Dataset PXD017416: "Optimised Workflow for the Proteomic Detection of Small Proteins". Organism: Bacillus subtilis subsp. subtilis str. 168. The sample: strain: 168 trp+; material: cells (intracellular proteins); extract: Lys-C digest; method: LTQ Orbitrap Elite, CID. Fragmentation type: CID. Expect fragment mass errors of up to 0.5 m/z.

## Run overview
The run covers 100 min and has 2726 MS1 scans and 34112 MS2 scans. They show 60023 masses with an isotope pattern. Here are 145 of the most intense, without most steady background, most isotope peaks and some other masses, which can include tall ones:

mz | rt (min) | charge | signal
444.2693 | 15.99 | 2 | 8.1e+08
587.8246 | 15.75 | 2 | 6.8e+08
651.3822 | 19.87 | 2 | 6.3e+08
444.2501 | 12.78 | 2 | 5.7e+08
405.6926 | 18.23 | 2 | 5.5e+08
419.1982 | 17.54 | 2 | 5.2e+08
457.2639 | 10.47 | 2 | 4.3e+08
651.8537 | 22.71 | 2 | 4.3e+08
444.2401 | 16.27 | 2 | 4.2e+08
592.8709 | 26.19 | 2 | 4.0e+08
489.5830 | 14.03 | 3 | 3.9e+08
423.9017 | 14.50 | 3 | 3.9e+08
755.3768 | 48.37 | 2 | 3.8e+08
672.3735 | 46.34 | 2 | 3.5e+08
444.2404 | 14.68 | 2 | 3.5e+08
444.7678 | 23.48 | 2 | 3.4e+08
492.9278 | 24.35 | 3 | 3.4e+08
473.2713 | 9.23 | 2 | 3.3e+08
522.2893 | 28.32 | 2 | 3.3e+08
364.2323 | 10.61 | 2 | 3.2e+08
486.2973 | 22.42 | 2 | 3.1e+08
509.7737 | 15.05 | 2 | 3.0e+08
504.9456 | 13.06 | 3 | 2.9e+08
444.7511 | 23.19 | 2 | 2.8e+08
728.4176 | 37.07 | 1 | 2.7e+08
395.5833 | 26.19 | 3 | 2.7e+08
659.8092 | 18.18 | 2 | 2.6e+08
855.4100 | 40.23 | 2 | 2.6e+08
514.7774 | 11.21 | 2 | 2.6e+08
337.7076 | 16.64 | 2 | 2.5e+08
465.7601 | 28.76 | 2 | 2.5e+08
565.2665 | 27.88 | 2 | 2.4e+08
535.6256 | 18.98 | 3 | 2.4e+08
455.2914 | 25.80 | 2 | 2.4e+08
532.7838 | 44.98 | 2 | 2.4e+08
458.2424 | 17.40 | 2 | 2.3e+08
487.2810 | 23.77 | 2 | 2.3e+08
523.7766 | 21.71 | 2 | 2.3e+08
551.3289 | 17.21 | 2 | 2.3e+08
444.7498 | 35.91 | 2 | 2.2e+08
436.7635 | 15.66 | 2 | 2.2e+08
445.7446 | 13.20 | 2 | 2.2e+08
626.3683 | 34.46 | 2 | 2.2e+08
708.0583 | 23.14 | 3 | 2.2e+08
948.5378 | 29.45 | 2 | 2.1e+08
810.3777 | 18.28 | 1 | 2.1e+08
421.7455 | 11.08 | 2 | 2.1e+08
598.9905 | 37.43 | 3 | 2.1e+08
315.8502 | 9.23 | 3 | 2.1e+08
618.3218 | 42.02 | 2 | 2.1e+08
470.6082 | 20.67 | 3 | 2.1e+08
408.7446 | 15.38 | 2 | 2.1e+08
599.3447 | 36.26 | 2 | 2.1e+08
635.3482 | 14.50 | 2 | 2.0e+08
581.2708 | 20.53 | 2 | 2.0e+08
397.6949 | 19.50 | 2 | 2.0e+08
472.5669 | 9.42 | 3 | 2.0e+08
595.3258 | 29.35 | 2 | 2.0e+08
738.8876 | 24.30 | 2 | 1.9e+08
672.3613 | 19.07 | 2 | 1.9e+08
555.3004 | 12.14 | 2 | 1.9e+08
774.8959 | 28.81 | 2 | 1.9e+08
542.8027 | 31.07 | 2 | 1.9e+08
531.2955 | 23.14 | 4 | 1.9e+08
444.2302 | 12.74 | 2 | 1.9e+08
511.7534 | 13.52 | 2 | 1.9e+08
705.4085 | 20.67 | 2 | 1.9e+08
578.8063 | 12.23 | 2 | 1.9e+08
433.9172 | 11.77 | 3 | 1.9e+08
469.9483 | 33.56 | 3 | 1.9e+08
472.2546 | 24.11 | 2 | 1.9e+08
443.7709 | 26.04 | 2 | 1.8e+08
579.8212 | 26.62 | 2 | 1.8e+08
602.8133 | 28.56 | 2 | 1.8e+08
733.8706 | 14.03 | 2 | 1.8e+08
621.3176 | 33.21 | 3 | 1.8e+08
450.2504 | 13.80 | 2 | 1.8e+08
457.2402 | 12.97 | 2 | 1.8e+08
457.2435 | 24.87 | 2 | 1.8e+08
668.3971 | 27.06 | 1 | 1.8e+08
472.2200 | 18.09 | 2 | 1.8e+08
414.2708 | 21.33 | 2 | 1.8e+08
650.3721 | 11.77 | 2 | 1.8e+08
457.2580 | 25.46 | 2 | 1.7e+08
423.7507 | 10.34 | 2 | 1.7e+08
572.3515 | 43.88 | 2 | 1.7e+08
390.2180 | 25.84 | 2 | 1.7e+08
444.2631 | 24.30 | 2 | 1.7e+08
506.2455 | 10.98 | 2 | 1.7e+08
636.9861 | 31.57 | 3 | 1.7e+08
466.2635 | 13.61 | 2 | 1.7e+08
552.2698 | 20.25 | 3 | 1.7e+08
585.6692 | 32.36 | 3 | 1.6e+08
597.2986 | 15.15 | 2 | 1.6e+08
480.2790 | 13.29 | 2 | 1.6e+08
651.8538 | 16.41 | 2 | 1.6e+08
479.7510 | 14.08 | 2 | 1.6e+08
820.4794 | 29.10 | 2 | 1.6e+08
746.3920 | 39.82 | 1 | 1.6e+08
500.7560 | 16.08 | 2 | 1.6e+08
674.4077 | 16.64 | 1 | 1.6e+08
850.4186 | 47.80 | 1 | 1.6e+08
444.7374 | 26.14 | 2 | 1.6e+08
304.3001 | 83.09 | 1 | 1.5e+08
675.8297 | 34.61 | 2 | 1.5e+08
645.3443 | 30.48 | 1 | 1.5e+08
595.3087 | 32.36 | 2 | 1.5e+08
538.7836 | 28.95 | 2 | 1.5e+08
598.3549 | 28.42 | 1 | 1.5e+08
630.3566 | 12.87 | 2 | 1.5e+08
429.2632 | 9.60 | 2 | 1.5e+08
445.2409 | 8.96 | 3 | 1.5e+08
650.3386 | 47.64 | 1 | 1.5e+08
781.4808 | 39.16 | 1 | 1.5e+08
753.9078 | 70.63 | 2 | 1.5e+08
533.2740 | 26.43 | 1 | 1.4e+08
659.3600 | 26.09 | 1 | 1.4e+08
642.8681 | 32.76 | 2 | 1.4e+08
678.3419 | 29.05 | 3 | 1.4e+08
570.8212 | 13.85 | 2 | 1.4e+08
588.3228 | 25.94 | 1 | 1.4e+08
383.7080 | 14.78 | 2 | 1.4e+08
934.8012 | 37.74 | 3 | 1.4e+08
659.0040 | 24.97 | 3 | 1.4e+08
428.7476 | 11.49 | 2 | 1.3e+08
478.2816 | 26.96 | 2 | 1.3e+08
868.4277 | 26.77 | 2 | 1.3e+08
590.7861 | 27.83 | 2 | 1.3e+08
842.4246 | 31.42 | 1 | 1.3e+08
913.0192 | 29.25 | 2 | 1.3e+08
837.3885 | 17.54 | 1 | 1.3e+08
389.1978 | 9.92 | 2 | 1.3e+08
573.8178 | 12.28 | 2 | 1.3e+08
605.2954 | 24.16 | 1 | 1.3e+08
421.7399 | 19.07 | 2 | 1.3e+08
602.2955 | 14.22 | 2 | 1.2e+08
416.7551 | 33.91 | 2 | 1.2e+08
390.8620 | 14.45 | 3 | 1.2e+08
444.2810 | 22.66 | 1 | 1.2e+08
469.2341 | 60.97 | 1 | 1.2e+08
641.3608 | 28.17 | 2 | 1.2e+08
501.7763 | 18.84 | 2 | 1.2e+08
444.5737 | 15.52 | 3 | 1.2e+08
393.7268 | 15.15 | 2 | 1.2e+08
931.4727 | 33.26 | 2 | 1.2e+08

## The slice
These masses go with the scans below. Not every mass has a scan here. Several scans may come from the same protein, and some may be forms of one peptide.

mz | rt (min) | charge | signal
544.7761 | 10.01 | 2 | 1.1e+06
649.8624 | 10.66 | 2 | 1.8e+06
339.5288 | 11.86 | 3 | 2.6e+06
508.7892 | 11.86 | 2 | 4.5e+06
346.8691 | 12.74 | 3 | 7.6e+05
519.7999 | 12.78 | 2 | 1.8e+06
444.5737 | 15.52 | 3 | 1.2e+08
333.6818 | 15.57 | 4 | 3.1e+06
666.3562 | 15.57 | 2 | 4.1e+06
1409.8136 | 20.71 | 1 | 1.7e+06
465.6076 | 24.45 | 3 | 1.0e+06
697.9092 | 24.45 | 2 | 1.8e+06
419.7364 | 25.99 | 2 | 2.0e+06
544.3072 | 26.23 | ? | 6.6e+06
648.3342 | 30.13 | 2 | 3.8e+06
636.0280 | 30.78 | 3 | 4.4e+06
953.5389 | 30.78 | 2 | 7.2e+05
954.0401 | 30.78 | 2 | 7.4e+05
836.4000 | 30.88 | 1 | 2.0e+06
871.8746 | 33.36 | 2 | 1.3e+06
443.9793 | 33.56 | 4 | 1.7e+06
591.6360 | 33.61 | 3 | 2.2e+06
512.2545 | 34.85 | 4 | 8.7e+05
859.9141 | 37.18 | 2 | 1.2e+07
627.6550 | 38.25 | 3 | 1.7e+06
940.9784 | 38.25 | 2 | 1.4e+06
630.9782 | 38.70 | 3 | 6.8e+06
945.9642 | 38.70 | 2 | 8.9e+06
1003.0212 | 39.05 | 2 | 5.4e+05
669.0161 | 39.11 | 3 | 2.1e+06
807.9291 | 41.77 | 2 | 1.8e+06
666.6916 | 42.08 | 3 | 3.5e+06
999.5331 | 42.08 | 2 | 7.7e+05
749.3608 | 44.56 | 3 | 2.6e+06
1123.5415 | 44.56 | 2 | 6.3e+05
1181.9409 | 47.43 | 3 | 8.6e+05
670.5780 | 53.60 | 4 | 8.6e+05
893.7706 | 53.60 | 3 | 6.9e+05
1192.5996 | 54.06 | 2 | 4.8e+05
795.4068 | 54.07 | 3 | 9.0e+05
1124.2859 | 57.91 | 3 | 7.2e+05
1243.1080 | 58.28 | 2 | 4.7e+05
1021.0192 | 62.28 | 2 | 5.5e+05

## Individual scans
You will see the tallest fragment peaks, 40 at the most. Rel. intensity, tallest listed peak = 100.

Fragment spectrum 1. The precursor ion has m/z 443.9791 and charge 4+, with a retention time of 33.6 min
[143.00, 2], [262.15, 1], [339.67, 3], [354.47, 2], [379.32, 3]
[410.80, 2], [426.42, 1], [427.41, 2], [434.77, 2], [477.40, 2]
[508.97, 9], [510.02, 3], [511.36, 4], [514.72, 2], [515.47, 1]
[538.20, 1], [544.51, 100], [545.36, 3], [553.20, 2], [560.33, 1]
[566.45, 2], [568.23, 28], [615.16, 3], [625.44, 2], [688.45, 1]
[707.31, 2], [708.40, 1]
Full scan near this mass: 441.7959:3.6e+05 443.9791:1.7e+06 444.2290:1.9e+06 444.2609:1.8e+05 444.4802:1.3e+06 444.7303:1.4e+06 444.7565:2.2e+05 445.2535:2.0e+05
Peak labels:
410.80,y6^2
508.97,y8^2
339.67,y8^3
566.45,y9^2
511.36,y12^3
544.51,y13^3
568.23,y14^3
379.32,b7^2
Suggested sequence: AAVRDEDPVLFFEHK
Match confidence: 0.99

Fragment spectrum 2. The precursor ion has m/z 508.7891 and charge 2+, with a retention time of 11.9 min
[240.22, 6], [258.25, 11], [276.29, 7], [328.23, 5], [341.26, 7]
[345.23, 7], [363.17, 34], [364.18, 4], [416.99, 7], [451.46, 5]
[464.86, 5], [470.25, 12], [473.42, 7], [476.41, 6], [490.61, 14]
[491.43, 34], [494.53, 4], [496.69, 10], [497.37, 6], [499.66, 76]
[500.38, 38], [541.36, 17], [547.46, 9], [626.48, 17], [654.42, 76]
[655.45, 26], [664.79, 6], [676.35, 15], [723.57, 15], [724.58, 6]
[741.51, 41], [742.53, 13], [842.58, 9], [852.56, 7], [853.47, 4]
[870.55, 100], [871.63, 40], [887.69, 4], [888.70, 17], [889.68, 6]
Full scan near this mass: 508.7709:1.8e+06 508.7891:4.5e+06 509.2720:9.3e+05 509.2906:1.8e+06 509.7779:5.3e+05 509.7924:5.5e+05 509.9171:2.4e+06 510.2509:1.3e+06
Peak labels:
276.29,y2
363.17,y3
476.41,y4
547.46,y5
676.35,y6
416.99,y7^2
473.42,y8^2
341.26,b3
470.25,b4
541.36,b5
654.42,b6
741.51,b7
870.55,b8
258.25,y2-18
345.23,y3-18
723.57,b7-18
852.56,b8-18
626.48,a6
499.66,p-18^2
364.18,y3 iso1
655.45,b6 iso1
742.53,b7 iso1
871.63,b8 iso1
Suggested sequence: ALREAISEK
Match confidence: 0.99

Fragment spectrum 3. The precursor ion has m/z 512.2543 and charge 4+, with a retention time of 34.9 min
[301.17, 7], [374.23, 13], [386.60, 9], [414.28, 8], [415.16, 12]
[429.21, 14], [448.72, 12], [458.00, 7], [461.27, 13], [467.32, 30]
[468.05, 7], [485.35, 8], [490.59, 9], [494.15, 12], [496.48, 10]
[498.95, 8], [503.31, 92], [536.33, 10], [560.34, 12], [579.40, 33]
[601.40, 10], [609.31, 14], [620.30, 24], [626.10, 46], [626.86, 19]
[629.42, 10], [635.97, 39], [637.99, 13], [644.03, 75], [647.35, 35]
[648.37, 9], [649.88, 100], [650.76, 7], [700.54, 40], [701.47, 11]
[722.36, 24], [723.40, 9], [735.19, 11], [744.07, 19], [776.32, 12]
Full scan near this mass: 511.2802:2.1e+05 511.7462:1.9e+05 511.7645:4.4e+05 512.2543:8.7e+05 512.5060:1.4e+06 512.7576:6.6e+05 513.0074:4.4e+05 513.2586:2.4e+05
Peak labels:
374.23,y3
560.34,y4
647.35,y5
776.32,y6
626.10,y15^3
649.88,y16^3
458.00,b8^2
579.40,b10^2
635.97,b11^2
700.54,b12^2
467.32,b12^3
744.07,b13^2
629.42,y5-18
448.72,b8-18^2
648.37,y5 iso1
Suggested sequence: VADHTFSRNELESWLNK
Match confidence: 0.99

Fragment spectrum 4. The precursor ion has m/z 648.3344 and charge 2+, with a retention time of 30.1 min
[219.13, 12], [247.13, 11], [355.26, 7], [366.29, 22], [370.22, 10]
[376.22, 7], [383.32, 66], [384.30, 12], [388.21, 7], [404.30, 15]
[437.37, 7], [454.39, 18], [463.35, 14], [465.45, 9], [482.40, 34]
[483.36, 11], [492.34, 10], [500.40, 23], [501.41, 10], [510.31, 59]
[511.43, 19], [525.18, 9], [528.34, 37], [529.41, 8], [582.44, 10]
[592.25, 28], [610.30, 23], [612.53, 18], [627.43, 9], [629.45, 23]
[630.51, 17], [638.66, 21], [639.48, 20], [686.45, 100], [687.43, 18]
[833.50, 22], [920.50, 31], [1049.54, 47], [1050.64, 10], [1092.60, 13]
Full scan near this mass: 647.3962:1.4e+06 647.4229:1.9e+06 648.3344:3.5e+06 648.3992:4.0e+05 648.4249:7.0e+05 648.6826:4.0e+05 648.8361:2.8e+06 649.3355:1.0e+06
Peak labels:
686.45,y7
833.50,y8
920.50,y9
1049.54,y10
247.13,b2
376.22,b3
463.35,b4
610.30,b5
1092.60,b10
592.25,b5-18
219.13,a2
687.43,y7 iso1
1050.64,y10 iso1
Suggested sequence: FVESFPQTGVGK
Match confidence: 0.90

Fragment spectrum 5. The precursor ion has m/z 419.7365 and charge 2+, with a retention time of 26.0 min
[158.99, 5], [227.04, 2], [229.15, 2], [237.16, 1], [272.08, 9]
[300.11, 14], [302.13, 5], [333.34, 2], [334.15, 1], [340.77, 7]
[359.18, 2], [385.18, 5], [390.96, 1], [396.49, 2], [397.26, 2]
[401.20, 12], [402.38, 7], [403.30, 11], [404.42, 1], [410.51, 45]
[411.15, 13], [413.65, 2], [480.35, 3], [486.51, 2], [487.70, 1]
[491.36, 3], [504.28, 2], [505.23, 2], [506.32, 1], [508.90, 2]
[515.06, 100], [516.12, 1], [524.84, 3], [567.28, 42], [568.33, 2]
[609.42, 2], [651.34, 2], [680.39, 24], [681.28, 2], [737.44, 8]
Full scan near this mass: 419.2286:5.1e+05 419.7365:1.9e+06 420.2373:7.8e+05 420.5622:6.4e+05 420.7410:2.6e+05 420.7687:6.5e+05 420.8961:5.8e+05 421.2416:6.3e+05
Peak labels:
480.35,y4
567.28,y5
680.39,y6
340.77,y6^2
737.44,y7
158.99,b2
272.08,b3
410.51,p-18^2
568.33,y5 iso1
681.28,y6 iso1
Suggested sequence: TGISFSVK
Match confidence: 0.98

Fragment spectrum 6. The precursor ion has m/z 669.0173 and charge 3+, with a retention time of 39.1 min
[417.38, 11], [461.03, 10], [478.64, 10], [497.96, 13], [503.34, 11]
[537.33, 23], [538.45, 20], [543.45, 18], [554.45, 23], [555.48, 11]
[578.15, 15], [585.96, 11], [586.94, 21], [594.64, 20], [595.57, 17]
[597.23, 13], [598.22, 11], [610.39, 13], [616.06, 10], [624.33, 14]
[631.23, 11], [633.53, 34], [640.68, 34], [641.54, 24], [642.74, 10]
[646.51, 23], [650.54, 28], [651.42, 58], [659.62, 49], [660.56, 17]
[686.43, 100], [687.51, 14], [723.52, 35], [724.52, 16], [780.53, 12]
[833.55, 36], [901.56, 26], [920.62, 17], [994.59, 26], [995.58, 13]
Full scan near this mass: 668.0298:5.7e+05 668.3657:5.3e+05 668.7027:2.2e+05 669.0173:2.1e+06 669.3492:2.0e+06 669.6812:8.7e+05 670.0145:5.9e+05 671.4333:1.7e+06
Relative to scan 4, the neutral mass is about 709.38 Da heavier. Shared peaks include scan 4's y7, y8 and y9.
Peak labels:
686.43,y7
833.55,y8
417.38,y8^2
920.62,y9
461.03,y9^2
543.45,b9^2
586.94,b10^2
901.56,b16^2
651.42,b11-18^2
687.51,y7 iso1
Suggested sequence: IPDRVEFVESFPQTGVGK
Match confidence: 0.90

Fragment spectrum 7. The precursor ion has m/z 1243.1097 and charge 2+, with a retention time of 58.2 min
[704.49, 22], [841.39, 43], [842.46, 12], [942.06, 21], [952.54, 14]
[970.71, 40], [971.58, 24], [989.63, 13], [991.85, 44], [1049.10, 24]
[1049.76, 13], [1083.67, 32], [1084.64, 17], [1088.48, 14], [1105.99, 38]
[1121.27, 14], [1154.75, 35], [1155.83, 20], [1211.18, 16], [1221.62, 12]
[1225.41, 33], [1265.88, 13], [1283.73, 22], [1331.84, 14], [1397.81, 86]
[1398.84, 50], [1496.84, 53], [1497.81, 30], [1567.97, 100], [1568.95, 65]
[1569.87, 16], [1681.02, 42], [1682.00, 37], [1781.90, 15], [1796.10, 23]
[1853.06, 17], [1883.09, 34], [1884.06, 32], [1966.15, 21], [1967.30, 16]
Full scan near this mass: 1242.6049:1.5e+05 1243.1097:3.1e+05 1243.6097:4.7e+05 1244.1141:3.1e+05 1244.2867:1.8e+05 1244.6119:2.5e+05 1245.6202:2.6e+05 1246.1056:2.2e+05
Peak labels:
704.49,y6
970.71,y8
1083.67,y9
1154.75,y10
1283.73,y11
1397.81,y12
1496.84,y13
1567.97,y14
1681.02,y15
1796.10,y16
1883.09,y17
942.06,y17^2
991.85,y18^2
1049.10,y19^2
989.63,b9
1331.84,b12
1781.90,b16
1853.06,b17
1966.15,b18
952.54,y8-18
841.39,y15^2 or y7
1105.99,y20^2 or b20^2
1084.64,y9 iso1
1155.83,y10 iso1
1398.84,y12 iso1
1497.81,y13 iso1
1568.95,y14 iso1
1682.00,y15 iso1
1884.06,y17 iso1
1967.30,b18 iso1
Suggested sequence: FQIDVSDIAVNEAIEHALDEEK
Match confidence: 0.99

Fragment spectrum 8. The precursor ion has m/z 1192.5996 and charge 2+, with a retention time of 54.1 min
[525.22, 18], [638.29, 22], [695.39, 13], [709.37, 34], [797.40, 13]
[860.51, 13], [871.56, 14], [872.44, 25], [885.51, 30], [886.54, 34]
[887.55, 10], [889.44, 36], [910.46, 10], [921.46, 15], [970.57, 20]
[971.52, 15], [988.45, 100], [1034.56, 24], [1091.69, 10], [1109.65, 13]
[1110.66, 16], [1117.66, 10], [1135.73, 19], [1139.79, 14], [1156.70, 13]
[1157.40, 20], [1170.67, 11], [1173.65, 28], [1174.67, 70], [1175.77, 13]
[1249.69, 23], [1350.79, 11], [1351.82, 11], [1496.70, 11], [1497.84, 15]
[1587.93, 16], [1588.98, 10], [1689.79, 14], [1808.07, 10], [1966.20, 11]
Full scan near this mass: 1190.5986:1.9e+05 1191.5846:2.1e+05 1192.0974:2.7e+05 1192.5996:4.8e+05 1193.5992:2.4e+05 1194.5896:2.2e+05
Peak labels:
797.40,y9
910.46,y10
1249.69,y13
1350.79,y14
1689.79,y17
1966.20,y19
695.39,b5
921.46,b7
1034.56,b8
1135.73,b9
1587.93,b13
1808.07,b15
1117.66,b9-18
1351.82,y14 iso1
1588.98,b13 iso1
Suggested sequence: RFDYLPEITPELLGYAGSAGSK
Match confidence: 0.90

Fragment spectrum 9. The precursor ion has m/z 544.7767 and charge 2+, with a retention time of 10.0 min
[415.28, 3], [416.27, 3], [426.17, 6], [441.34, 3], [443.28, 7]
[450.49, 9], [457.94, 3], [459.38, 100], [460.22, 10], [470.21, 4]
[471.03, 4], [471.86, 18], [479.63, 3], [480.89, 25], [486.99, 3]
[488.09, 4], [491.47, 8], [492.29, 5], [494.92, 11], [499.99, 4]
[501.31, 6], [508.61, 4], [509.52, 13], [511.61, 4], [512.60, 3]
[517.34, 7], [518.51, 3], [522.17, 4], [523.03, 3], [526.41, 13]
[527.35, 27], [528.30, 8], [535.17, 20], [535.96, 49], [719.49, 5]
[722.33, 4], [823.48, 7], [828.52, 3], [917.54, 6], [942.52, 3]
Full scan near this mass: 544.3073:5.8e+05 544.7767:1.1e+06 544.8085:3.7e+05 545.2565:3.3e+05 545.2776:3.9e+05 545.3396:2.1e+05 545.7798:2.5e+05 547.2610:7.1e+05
Peak labels:
722.33,y6
823.48,y7
480.89,y8^2
509.52,y9^2
828.52,b8
443.28,y4-18
471.86,b9^2 or y8-18^2
535.96,p-18^2
Suggested sequence: AGHTNFTVNK
Match confidence: 0.99

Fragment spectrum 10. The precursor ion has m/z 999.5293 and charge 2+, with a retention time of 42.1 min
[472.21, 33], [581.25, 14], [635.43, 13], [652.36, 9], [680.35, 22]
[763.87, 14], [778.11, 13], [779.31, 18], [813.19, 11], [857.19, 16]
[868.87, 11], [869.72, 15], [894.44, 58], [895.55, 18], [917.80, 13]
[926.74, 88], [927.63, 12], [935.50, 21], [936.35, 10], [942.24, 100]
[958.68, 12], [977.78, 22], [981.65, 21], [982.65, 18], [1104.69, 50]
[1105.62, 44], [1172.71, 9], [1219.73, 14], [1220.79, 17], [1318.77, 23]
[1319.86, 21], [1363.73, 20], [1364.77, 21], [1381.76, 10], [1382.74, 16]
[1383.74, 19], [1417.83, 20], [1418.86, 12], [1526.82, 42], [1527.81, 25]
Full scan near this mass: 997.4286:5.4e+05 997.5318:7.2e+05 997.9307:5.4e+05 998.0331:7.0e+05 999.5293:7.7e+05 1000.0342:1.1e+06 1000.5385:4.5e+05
Peak labels:
472.21,y4
635.43,y5
1104.69,y9
1219.73,y10
1318.77,y11
1417.83,y12
778.11,y13^2
857.19,y15^2
942.24,y17^2
581.25,b6
680.35,b7
779.31,b8
894.44,b9
1363.73,b13
1526.82,b14
763.87,b14^2
926.74,b17^2
652.36,a7
895.55,b9 iso1
1105.62,y9 iso1
1319.86,y11 iso1
1364.77,b13 iso1
1418.86,y12 iso1
1527.81,b14 iso1
Suggested sequence: DGISAHVVDLRTVYPLDK
Match confidence: 0.90

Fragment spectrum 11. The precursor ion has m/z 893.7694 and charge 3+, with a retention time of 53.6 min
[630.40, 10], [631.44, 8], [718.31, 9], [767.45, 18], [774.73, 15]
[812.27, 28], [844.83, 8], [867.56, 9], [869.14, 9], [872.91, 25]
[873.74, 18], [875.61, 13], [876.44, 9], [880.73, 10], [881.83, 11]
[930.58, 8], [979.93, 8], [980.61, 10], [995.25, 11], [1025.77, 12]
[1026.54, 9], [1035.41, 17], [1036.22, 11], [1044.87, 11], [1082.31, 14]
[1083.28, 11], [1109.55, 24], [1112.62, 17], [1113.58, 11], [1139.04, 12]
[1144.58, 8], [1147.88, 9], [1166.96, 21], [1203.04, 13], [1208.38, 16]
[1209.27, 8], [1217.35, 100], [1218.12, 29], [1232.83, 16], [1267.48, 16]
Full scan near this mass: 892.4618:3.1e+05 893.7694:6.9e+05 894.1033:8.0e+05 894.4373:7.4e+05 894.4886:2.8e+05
Peak labels:
630.40,y5
767.45,y6
872.91,y14^2
930.58,y15^2
979.93,y16^2
1044.87,y17^2
1166.96,y19^2
1217.35,y20^2
1025.77,b17^2
1082.31,b18^2
1139.04,b19^2
1203.04,b20^2
1267.48,b21^2
Suggested sequence: FVTDEEVDRLYGDEMLHLLQEK
Match confidence: 0.99

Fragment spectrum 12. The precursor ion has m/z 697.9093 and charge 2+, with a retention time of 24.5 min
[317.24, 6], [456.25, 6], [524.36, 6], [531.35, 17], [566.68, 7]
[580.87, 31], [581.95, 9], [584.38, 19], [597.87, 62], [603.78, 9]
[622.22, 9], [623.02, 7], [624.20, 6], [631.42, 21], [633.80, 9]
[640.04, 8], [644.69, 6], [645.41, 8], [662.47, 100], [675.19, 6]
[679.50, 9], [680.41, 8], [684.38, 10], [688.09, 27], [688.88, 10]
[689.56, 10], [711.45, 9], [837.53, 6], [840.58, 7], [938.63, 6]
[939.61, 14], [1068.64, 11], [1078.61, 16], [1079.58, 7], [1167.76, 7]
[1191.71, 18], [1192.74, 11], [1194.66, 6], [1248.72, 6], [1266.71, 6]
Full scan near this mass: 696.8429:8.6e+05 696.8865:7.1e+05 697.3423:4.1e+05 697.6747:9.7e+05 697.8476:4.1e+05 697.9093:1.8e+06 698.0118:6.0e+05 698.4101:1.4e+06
Peak labels:
317.24,y3
684.38,y8
840.58,y9
939.61,y10
1068.64,y11
1167.76,y12
584.38,y12^2
1266.71,y13
633.80,y13^2
711.45,b7
1078.61,b12
1191.71,b13
837.53,a9
1079.58,b12 iso1
1192.74,b13 iso1
Suggested sequence: GAVVEVRGPGGVIGK
Match confidence: 0.99

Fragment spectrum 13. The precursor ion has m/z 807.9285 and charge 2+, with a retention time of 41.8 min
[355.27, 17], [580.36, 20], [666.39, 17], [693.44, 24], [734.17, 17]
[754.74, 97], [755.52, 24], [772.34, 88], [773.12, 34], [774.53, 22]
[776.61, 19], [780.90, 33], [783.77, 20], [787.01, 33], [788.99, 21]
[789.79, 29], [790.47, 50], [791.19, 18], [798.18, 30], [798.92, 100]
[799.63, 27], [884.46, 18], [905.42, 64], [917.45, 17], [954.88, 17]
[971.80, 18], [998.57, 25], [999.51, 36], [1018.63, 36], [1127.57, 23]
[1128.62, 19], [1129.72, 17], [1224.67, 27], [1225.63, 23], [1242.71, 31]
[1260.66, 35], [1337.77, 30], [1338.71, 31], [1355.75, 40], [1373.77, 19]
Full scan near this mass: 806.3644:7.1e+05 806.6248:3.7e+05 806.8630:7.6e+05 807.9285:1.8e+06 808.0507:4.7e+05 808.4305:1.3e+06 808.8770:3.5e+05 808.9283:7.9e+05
Peak labels:
905.42,y7
1018.63,y8
1260.66,y10
1373.77,y11
355.27,b3
998.57,b8
1127.57,b9
1242.71,b10
1355.75,b11
580.36,b5-17
693.44,b6-17
1224.67,b10-18
1337.77,b11-18
1338.71,b11-17
798.92,p-18^2
Suggested sequence: QLLNQLC(cam)QEDIKI
Match confidence: 0.99

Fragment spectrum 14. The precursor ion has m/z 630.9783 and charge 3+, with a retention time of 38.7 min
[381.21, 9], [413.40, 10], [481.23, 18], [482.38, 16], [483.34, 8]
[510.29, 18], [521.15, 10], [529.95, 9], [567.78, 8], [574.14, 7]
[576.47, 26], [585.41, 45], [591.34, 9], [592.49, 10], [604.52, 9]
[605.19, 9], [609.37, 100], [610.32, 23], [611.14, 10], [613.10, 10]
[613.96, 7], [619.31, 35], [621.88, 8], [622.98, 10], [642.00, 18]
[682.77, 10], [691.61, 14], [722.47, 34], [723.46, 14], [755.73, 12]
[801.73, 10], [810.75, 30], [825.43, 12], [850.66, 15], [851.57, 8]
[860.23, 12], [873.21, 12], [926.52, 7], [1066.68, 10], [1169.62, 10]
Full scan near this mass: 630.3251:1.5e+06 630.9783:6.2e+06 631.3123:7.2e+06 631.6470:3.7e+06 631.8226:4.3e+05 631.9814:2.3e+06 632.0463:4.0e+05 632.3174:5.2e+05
Peak labels:
381.21,y3
510.29,y4
609.37,y5
722.47,y6
850.66,y7
1066.68,y9
810.75,y13^2
860.23,y14^2
591.34,b5
825.43,b7
413.40,b7^2
926.52,b8
521.15,b9^2
1169.62,b10
585.41,b10^2
691.61,b12^2
873.21,b15^2
567.78,y14-18^3
576.47,b10-18^2
642.00,b11^2 or y11-18^2
610.32,y5 iso1
723.46,y6 iso1
851.57,y7 iso1
Suggested sequence: GDVYRYATDQIVEYAK
Match confidence: 0.99

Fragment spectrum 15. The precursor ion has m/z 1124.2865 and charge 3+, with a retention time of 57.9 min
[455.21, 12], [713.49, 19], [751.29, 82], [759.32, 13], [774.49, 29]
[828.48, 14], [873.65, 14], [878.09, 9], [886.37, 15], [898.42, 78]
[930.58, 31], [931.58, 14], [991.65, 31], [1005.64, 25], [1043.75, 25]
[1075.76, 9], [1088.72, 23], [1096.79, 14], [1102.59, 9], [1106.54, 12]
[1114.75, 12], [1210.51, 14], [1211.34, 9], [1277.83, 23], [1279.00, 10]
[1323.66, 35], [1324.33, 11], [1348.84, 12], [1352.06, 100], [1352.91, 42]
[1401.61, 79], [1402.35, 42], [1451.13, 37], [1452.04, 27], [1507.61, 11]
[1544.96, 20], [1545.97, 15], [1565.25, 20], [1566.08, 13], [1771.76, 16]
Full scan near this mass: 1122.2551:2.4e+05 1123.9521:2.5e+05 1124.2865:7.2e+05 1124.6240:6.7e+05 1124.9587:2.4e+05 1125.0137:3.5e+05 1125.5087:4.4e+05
Peak labels:
774.49,y7
873.65,y8
930.58,y9
1043.75,y10
1114.75,y11
1277.83,y12
1348.84,y13
1544.96,y15
1096.79,y21^2
1210.51,y23^2
1323.66,y25^2
1352.06,y26^2
1401.61,y27^2
1451.13,y28^2
1507.61,y29^2
1565.25,y30^2
1005.64,b10-17 or y29^3
931.58,y9 iso1
1279.00,y12 iso1
1545.97,y15 iso1
Suggested sequence: QIDLVVGPEARGFIIGC(cam)PVAYALGVGFAPVRK picked at isotope +1
Match confidence: 0.50
Runners-up: QIDLVVGPEAR(cit)GFIIGC(cam)PVAYALGVGFAPVRK (0.10); Q(deam)IDLVVGPEARGFIIGC(cam)PVAYALGVGFAPVRK (0.05)

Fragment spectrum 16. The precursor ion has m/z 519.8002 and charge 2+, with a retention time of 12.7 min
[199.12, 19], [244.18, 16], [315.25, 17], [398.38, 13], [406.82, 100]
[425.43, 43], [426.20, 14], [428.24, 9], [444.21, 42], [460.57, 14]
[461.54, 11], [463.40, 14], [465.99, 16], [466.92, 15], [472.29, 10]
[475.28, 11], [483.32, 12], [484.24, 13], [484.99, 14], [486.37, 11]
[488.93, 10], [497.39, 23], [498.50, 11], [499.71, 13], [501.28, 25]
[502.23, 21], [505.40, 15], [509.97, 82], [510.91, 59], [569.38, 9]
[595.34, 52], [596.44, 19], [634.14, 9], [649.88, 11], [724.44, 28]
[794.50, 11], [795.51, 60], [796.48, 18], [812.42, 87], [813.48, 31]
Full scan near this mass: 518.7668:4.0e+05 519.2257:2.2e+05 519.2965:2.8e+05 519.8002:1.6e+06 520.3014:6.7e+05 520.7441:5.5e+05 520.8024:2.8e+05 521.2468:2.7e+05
Peak labels:
244.18,y2
315.25,y3
444.21,y4
812.42,y7
406.82,y7^2
595.34,b5
724.44,b6
795.51,b7
199.12,a2
463.40,y8^2 or b4-17
596.44,b5 iso1
796.48,b7 iso1
813.48,y7 iso1
Suggested sequence: IIPRDEAPK
Match confidence: 0.99

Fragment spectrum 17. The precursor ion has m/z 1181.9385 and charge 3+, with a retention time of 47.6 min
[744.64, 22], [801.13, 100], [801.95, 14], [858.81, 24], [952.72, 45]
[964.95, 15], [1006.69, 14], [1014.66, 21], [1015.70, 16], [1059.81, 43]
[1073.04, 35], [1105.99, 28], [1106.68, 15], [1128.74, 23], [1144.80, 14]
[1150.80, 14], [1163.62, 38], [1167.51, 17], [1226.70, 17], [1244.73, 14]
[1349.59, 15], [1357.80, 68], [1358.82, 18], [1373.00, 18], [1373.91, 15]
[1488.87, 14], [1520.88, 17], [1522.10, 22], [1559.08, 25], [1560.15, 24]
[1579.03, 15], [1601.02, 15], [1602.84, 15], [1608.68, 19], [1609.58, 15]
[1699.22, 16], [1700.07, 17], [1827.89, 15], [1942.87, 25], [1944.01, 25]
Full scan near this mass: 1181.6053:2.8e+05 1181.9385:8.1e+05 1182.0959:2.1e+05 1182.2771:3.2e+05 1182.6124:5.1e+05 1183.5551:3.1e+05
Peak labels:
1488.87,y13
858.81,y15^2
964.95,y17^2
1357.80,y24^2
1559.08,y27^2
1608.68,y28^2
1073.04,y28^3
1105.99,y29^3
1827.89,b16
1942.87,b17
1522.10,b27^2
1006.69,y18-18^2
1944.01,b17 iso1
Suggested sequence: EVVVC(cam)QDQLVTSRTPDDIPAFN(deam)RESLALLEK
Match confidence: 0.35

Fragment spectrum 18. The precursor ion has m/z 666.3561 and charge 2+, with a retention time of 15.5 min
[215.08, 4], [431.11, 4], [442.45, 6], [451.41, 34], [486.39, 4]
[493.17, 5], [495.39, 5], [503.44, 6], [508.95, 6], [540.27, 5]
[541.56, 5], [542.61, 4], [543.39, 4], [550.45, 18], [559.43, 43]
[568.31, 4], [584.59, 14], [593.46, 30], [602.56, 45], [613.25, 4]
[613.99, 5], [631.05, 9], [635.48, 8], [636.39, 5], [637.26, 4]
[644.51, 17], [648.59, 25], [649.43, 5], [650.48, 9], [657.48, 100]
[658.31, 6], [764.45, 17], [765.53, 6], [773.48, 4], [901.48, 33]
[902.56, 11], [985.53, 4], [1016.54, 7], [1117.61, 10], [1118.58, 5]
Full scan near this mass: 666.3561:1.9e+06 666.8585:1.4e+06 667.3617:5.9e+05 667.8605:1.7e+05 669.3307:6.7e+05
Peak labels:
503.44,y4
650.48,y5
764.45,y6
901.48,y7
451.41,y7^2
1016.54,y8
508.95,y8^2
1117.61,y9
559.43,y9^2
215.08,b2
431.11,b4
568.31,b5
985.53,b8
593.46,b10^2
486.39,y4-17
550.45,y9-18^2
540.27,a5
657.48,p-18^2
765.53,y6 iso1
902.56,y7 iso1
1118.58,y9 iso1
Suggested sequence: TLTDHNFRVTK
Match confidence: 0.99

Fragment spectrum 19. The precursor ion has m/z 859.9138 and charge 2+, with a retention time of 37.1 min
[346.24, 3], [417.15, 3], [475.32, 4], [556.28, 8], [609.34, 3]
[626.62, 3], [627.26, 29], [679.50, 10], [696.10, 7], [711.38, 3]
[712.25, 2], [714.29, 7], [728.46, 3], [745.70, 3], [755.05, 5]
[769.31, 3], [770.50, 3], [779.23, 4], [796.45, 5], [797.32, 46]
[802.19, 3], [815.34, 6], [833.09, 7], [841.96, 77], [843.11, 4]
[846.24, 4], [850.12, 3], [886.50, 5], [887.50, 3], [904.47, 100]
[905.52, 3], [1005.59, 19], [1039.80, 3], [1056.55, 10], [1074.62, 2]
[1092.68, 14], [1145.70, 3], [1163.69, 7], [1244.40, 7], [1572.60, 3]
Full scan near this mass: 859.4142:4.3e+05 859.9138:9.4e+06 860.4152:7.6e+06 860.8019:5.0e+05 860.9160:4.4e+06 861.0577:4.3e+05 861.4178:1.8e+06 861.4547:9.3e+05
Peak labels: none
Suggested sequence: no reliable match

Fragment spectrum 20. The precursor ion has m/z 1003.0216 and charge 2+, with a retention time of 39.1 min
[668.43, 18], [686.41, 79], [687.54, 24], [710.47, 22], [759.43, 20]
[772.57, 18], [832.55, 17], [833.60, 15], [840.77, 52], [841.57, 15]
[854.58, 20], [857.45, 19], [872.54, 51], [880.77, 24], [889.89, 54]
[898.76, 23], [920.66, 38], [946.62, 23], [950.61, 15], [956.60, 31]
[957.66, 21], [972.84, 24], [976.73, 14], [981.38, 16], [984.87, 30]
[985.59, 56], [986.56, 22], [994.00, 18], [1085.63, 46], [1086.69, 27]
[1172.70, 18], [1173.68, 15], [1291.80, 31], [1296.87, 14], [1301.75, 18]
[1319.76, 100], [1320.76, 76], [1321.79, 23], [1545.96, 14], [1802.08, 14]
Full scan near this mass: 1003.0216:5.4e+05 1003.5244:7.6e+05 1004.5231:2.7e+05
Against scan 4, this peptide measures about 709.37 Da heavier. The peaks in common include scan 4's y7 and y9. Shifted by that mass: that scan's b2 to 956.60 (b8 here), b3 to 1085.63 (b9 here), b4 to 1172.70 (b10 here), b5 to 1319.76 (b11 here), b10 to 1802.08 (b16 here).
Peak labels:
686.41,y7
920.66,y9
840.77,y15^2
946.62,y17^2
710.47,b6
857.45,b7
956.60,b8
1085.63,b9
1172.70,b10
1319.76,b11
1802.08,b16
668.43,y7-18
1301.75,b11-18
994.00,p-18^2
687.54,y7 iso1
957.66,b8 iso1
1086.69,b9 iso1
1173.68,b10 iso1
1320.76,b11 iso1
Suggested sequence: IPDRVEFVESFPQTGVGK
Match confidence: 0.99

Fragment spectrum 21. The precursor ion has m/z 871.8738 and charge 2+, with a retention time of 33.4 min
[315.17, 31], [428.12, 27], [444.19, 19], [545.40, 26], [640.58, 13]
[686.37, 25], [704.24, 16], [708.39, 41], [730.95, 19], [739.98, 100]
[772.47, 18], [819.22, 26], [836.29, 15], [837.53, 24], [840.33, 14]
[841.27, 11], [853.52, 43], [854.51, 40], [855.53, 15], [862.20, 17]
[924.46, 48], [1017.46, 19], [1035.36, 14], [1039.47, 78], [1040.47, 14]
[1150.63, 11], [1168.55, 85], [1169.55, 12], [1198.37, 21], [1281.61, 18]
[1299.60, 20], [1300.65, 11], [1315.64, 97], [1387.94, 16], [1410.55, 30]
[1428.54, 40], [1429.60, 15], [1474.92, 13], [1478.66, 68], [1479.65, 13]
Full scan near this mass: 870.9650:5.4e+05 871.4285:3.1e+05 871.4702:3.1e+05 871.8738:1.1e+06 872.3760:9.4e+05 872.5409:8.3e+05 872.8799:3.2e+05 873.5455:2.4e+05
Peak labels:
315.17,y3
444.19,y4
545.40,y5
708.39,y6
837.53,y7
924.46,y8
1039.47,y9
1168.55,y10
1315.64,y11
1478.66,y12
739.98,y12^2
428.12,b3
704.24,b5
819.22,b6
1035.36,b8
1198.37,b9
1299.60,b10
1428.54,b11
1150.63,y10-18
730.95,y12-18^2
686.37,b5-18
1017.46,b8-18
1281.61,b10-18
1410.55,b11-18
1040.47,y9 iso1
1169.55,y10 iso1
1300.65,b10 iso1
1429.60,b11 iso1
1479.65,y12 iso1
Suggested sequence: TYYFEDSEYTEPAK
Match confidence: 0.99

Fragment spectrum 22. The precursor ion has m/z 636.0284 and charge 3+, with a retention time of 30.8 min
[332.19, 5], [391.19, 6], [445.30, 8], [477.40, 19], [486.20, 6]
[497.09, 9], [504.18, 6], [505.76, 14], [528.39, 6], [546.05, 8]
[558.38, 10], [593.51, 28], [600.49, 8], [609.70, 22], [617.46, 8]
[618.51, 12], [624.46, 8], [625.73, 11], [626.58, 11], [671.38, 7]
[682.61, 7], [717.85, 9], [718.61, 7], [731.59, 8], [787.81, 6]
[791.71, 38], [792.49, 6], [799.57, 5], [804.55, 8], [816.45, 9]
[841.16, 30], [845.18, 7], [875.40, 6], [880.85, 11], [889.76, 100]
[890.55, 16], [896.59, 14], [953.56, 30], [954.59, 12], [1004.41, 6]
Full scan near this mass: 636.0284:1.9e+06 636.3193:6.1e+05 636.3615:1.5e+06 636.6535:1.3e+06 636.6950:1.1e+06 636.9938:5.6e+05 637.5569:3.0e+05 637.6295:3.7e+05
Peak labels:
332.19,y3
445.30,y4
558.38,y5
671.38,y6
799.57,y7
896.59,y8
625.73,y11^2
682.61,y12^2
717.85,y13^2
791.71,y14^2
841.16,y15^2
889.76,y16^2
593.51,y16^3
816.45,b7
505.76,b9^2
618.51,b11^2
731.59,b13^2
845.18,b15^2
477.40,b8^2 or y9^2
953.56,y9 or b8
Suggested sequence: KPVFAIC(cam)HGPQLLINAK
Match confidence: 0.99

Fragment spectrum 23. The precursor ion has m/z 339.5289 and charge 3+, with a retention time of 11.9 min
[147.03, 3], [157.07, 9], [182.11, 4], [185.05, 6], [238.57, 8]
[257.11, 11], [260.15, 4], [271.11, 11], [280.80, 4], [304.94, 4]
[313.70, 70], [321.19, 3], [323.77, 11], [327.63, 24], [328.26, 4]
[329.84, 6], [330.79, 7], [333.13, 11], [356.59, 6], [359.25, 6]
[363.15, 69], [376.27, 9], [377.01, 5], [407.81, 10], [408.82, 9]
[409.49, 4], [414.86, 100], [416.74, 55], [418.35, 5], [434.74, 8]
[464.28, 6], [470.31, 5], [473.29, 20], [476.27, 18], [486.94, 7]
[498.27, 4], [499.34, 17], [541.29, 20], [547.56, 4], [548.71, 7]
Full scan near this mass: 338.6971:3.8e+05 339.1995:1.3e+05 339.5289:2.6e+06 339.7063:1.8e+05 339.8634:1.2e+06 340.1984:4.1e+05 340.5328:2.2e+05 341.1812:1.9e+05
Same neutral mass as scan 2, in a different charge state and at about the same time. Recurring here: that scan's b4, b5, y3, y4, y7^2 and y8^2.
Peak labels:
147.03,y1
363.15,y3
476.27,y4
238.57,y4^2
416.74,y7^2
473.29,y8^2
185.05,b2
470.31,b4
541.29,b5
271.11,b5^2
327.63,b6^2
407.81,y7-18^2
157.07,a2
Suggested sequence: ALREAISEK
Match confidence: 0.99

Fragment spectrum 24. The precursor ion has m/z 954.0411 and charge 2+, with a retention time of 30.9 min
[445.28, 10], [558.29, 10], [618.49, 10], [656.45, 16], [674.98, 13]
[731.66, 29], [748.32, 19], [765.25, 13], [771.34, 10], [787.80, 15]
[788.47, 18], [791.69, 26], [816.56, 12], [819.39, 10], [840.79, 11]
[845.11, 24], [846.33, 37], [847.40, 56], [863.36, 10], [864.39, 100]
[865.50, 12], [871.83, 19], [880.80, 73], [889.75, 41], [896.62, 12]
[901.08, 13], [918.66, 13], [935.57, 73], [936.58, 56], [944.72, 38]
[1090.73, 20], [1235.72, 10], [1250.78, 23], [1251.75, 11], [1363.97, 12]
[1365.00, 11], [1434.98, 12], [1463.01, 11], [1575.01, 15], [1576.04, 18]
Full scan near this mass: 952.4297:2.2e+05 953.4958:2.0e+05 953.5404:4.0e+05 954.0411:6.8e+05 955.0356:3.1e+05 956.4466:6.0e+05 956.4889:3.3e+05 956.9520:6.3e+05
Peak labels:
445.28,y4
896.62,y8
1090.73,y10
1250.78,y11
1363.97,y12
1434.98,y13
791.69,y14^2
889.75,y16^2
656.45,b6
816.56,b7
1235.72,b11
618.49,b11^2
674.98,b12^2
731.66,b13^2
1575.01,b14
845.11,b15^2
880.80,b16^2
935.57,b8-18
788.47,a7
944.72,p-18^2
1251.75,y11 iso1
1365.00,y12 iso1
Suggested sequence: KPVFAIC(cam)HGPQLLINAK picked at isotope +1
Match confidence: 0.99

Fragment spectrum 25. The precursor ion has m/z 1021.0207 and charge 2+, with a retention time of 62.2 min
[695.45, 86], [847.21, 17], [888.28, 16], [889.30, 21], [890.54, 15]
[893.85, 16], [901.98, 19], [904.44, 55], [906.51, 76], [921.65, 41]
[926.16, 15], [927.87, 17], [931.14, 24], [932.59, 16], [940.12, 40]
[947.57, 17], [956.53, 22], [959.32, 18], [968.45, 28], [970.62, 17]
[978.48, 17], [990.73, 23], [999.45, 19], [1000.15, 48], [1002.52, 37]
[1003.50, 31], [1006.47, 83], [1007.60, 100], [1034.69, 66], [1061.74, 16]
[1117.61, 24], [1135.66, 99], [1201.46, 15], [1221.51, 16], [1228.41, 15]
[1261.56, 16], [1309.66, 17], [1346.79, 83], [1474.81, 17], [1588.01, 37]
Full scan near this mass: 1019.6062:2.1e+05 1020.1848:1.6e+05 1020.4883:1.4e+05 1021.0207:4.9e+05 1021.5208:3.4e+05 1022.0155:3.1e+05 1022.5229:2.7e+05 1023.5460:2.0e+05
Against scan 8, this peptide measures about 343.16 Da lighter. The peaks in common include scan 8's b5, b7, b8, b9 and b13. Moved by the same mass: that scan's y13 to 906.51 (y9 here), y14 to 1007.60 (y10 here), y17 to 1346.79 (y13 here).
Peak labels:
906.51,y9
1007.60,y10
1346.79,y13
695.45,b5
921.65,b7
1034.69,b8
1135.66,b9
1474.81,b12
1588.01,b13
940.12,b16^2
1117.61,b9-18
904.44,b7-17 or b15^2
Suggested sequence: RFDYLPEITPELLGYAGS
Match confidence: 0.99

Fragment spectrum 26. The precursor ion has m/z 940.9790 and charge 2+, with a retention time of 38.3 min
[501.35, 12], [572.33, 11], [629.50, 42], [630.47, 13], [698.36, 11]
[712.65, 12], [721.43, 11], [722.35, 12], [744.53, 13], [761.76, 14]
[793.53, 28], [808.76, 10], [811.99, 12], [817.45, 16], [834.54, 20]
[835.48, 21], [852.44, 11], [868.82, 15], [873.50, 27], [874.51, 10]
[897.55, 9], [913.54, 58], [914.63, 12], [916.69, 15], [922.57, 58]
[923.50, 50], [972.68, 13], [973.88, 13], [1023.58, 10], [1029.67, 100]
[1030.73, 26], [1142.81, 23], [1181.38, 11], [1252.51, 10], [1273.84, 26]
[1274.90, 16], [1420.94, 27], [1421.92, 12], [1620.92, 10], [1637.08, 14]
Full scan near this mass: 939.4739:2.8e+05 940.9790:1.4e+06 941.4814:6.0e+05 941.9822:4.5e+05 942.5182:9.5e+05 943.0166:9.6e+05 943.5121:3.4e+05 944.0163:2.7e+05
Peak labels:
629.50,y5
744.53,y6
873.50,y7
972.68,y8
1029.67,y9
1142.81,y10
1273.84,y11
1420.94,y12
811.99,y14^2
897.55,y16^2
852.44,b8
1252.51,b12
1620.92,b15
721.43,b7-18
722.35,b7-17
834.54,b8-18
835.48,b8-17
761.76,y13^2 or b14^2
630.47,y5 iso1
874.51,y7 iso1
1030.73,y9 iso1
1274.90,y11 iso1
1421.92,y12 iso1
Suggested sequence: SGNTTFMIGVEDIRVNK
Match confidence: 0.99

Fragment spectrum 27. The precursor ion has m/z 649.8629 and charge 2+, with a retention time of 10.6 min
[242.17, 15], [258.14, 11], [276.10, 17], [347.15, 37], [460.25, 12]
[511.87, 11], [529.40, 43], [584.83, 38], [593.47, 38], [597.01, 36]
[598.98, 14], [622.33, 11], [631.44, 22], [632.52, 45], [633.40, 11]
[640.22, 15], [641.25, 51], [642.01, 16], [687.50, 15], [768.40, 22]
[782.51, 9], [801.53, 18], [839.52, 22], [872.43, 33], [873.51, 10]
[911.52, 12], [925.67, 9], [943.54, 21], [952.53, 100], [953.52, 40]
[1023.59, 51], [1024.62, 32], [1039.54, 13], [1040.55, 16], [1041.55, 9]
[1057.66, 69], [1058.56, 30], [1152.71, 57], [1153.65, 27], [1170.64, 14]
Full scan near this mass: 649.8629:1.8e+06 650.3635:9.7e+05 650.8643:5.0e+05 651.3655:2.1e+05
Peak labels:
276.10,y2
347.15,y3
460.25,y4
687.50,y6
801.53,y7
872.43,y8
943.54,y9
1057.66,y10
529.40,y10^2
593.47,y11^2
242.17,b2
768.40,b7
839.52,b8
952.53,b9
1023.59,b10
1152.71,b11
258.14,y2-18
1039.54,y10-18
1040.55,y10-17
641.25,p-18^2
873.51,y8 iso1
953.52,b9 iso1
1024.62,b10 iso1
1041.55,y10-17 iso1
1058.56,y10 iso1
1153.65,b11 iso1
Suggested sequence: IQNAANRAIAEK
Match confidence: 0.99

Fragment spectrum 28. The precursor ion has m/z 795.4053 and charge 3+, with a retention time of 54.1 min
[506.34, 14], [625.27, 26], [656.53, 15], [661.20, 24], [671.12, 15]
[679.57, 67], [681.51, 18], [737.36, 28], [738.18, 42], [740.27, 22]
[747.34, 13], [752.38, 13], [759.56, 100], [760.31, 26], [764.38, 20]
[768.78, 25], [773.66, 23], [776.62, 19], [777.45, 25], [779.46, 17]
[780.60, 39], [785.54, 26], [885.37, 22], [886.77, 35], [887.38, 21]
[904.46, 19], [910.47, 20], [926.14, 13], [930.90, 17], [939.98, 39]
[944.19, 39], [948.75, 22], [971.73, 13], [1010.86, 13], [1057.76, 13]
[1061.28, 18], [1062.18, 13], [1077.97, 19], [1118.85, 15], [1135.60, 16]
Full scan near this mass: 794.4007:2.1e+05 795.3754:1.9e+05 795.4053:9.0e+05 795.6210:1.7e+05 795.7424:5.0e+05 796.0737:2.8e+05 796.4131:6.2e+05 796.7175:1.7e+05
Peak labels:
506.34,y6
740.27,y8
910.47,y10
625.27,y13^2
1135.60,b9
681.51,b11^2
738.18,b12^2
939.98,b16^2
779.46,y9-18
785.54,b13-18^2
904.46,b15^2 or b7-17
Suggested sequence: RFDYLPEITPELLGYAGSAGSK
Match confidence: 0.90

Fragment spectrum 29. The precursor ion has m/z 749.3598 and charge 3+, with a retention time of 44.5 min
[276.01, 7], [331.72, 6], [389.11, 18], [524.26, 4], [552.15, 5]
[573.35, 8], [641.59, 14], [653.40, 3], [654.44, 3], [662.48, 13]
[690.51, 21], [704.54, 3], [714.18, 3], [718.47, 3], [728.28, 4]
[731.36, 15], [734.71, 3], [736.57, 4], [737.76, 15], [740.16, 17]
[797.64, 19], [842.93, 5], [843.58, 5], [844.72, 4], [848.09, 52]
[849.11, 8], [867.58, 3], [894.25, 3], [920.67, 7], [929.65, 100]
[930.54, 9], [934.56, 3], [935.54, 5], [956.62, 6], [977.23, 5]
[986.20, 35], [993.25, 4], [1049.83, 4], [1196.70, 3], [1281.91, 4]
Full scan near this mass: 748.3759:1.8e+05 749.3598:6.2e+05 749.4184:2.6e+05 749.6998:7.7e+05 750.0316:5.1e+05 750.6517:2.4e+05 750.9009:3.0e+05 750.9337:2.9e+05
Peak labels:
662.48,y5
331.72,y5^2
641.59,y11^2
690.51,y12^2
797.64,y14^2
848.09,y15^2
929.65,y16^2
986.20,y17^2
276.01,b2
389.11,b3
552.15,b4
653.40,b5
524.26,a4
731.36,y13-17^2 or y13-18^2
740.16,y13^2 or a6
Suggested sequence: C(cam)DIYTDVPGVFTTDPRYVK
Match confidence: 0.90

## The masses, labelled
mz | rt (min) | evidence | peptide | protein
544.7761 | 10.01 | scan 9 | AGHTNFTVNK | yjhA
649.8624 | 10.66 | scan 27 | IQNAANRAIAEK | lysC
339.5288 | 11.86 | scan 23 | ALREAISEK | dhbE
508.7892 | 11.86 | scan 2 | ALREAISEK | dhbE
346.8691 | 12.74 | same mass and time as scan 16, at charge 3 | IIPRDEAPK | dhbE
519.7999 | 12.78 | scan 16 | IIPRDEAPK | dhbE
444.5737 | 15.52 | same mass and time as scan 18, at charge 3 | TLTDHNFRVTK | darA
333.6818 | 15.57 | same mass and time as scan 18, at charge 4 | TLTDHNFRVTK | darA
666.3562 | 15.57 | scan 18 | TLTDHNFRVTK | darA
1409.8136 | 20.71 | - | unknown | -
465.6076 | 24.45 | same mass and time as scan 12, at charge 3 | GAVVEVRGPGGVIGK | proB
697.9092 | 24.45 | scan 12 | GAVVEVRGPGGVIGK | proB
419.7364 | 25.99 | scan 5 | TGISFSVK | lysC
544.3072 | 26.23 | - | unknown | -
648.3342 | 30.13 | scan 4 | FVESFPQTGVGK | dhbE
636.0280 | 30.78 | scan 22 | KPVFAIC(cam)HGPQLLINAK | yfkM
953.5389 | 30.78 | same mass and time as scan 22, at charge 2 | KPVFAIC(cam)HGPQLLINAK | yfkM
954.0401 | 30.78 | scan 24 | KPVFAIC(cam)HGPQLLINAK picked at isotope +1 | yfkM
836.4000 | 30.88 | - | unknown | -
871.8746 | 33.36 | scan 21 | TYYFEDSEYTEPAK | yfkM
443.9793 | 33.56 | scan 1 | AAVRDEDPVLFFEHK | bfmBAB
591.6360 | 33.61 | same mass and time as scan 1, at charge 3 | AAVRDEDPVLFFEHK | bfmBAB
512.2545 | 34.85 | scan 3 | VADHTFSRNELESWLNK | aroB
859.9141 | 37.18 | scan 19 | unknown | -
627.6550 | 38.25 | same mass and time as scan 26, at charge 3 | SGNTTFMIGVEDIRVNK | darA
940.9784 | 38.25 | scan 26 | SGNTTFMIGVEDIRVNK | darA
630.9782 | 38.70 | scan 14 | GDVYRYATDQIVEYAK | apt
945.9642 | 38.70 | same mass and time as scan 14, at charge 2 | GDVYRYATDQIVEYAK | apt
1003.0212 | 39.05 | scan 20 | IPDRVEFVESFPQTGVGK | dhbE
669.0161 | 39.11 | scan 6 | IPDRVEFVESFPQTGVGK | dhbE
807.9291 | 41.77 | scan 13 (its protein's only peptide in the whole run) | QLLNQLC(cam)QEDIKI | yrpB (rests on one peptide)
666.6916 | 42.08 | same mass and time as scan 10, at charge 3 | DGISAHVVDLRTVYPLDK | bfmBAB
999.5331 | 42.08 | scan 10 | DGISAHVVDLRTVYPLDK | bfmBAB
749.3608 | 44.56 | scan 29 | C(cam)DIYTDVPGVFTTDPRYVK | lysC
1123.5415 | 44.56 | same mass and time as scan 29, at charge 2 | C(cam)DIYTDVPGVFTTDPRYVK | lysC
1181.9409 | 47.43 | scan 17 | EVVVC(cam)QDQLVTSRTPDDIPAFN(deam)RESLALLEK (only a guess) | yfkM, if the peptide is right
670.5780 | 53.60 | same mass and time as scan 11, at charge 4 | FVTDEEVDRLYGDEMLHLLQEK | aroB
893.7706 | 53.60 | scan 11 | FVTDEEVDRLYGDEMLHLLQEK | aroB
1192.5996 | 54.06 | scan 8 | RFDYLPEITPELLGYAGSAGSK | proB
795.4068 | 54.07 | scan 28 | RFDYLPEITPELLGYAGSAGSK | proB
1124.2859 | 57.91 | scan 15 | QIDLVVGPEARGFIIGC(cam)PVAYALGVGFAPVRK picked at isotope +1 (uncertain) | apt, if the peptide is right
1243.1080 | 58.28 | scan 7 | FQIDVSDIAVNEAIEHALDEEK | nusB
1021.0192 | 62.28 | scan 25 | RFDYLPEITPELLGYAGS | proB

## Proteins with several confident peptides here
- Scans 1 and 10: 2 peptides of 2-oxoisovalerate dehydrogenase subunit beta (bfmBAB, P37941). These scans cover residues 160-174 and 227-244 of its 327 residues.
- Scans 2, 4, 6, 16, 20 and 23: 4 peptides of 2,3-dihydroxybenzoate-AMP ligase (dhbE, P40871). These scans cover residues 476-484, 502-519 and 524-532 of its 539 residues.
- Scans 3 and 11: 2 peptides of 3-dehydroquinate synthase (aroB, P31102). These scans cover residues 41-62 and 339-355 of its 362 residues.
- Scans 5, 27 and 29: 3 peptides of Aspartokinase 2 (lysC, P08495). These scans cover residues 19-30, 169-187 and 302-309 of its 408 residues.
- Scans 8, 12, 25 and 28: 3 peptides of Glutamate 5-kinase 1 (proB, P39820). These scans cover residues 186-207 and 311-325 of its 365 residues.
- Scans 18 and 26: 2 peptides of Cyclic di-AMP receptor A (darA, P37538). These scans cover residues 19-29 and 39-55 of its 109 residues.
- Scans 21, 22 and 24: 2 peptides of General stress protein 18 (yfkM, P80876). These scans cover residues 10-23 and 98-114 of its 172 residues. Scan 17 may belong here too.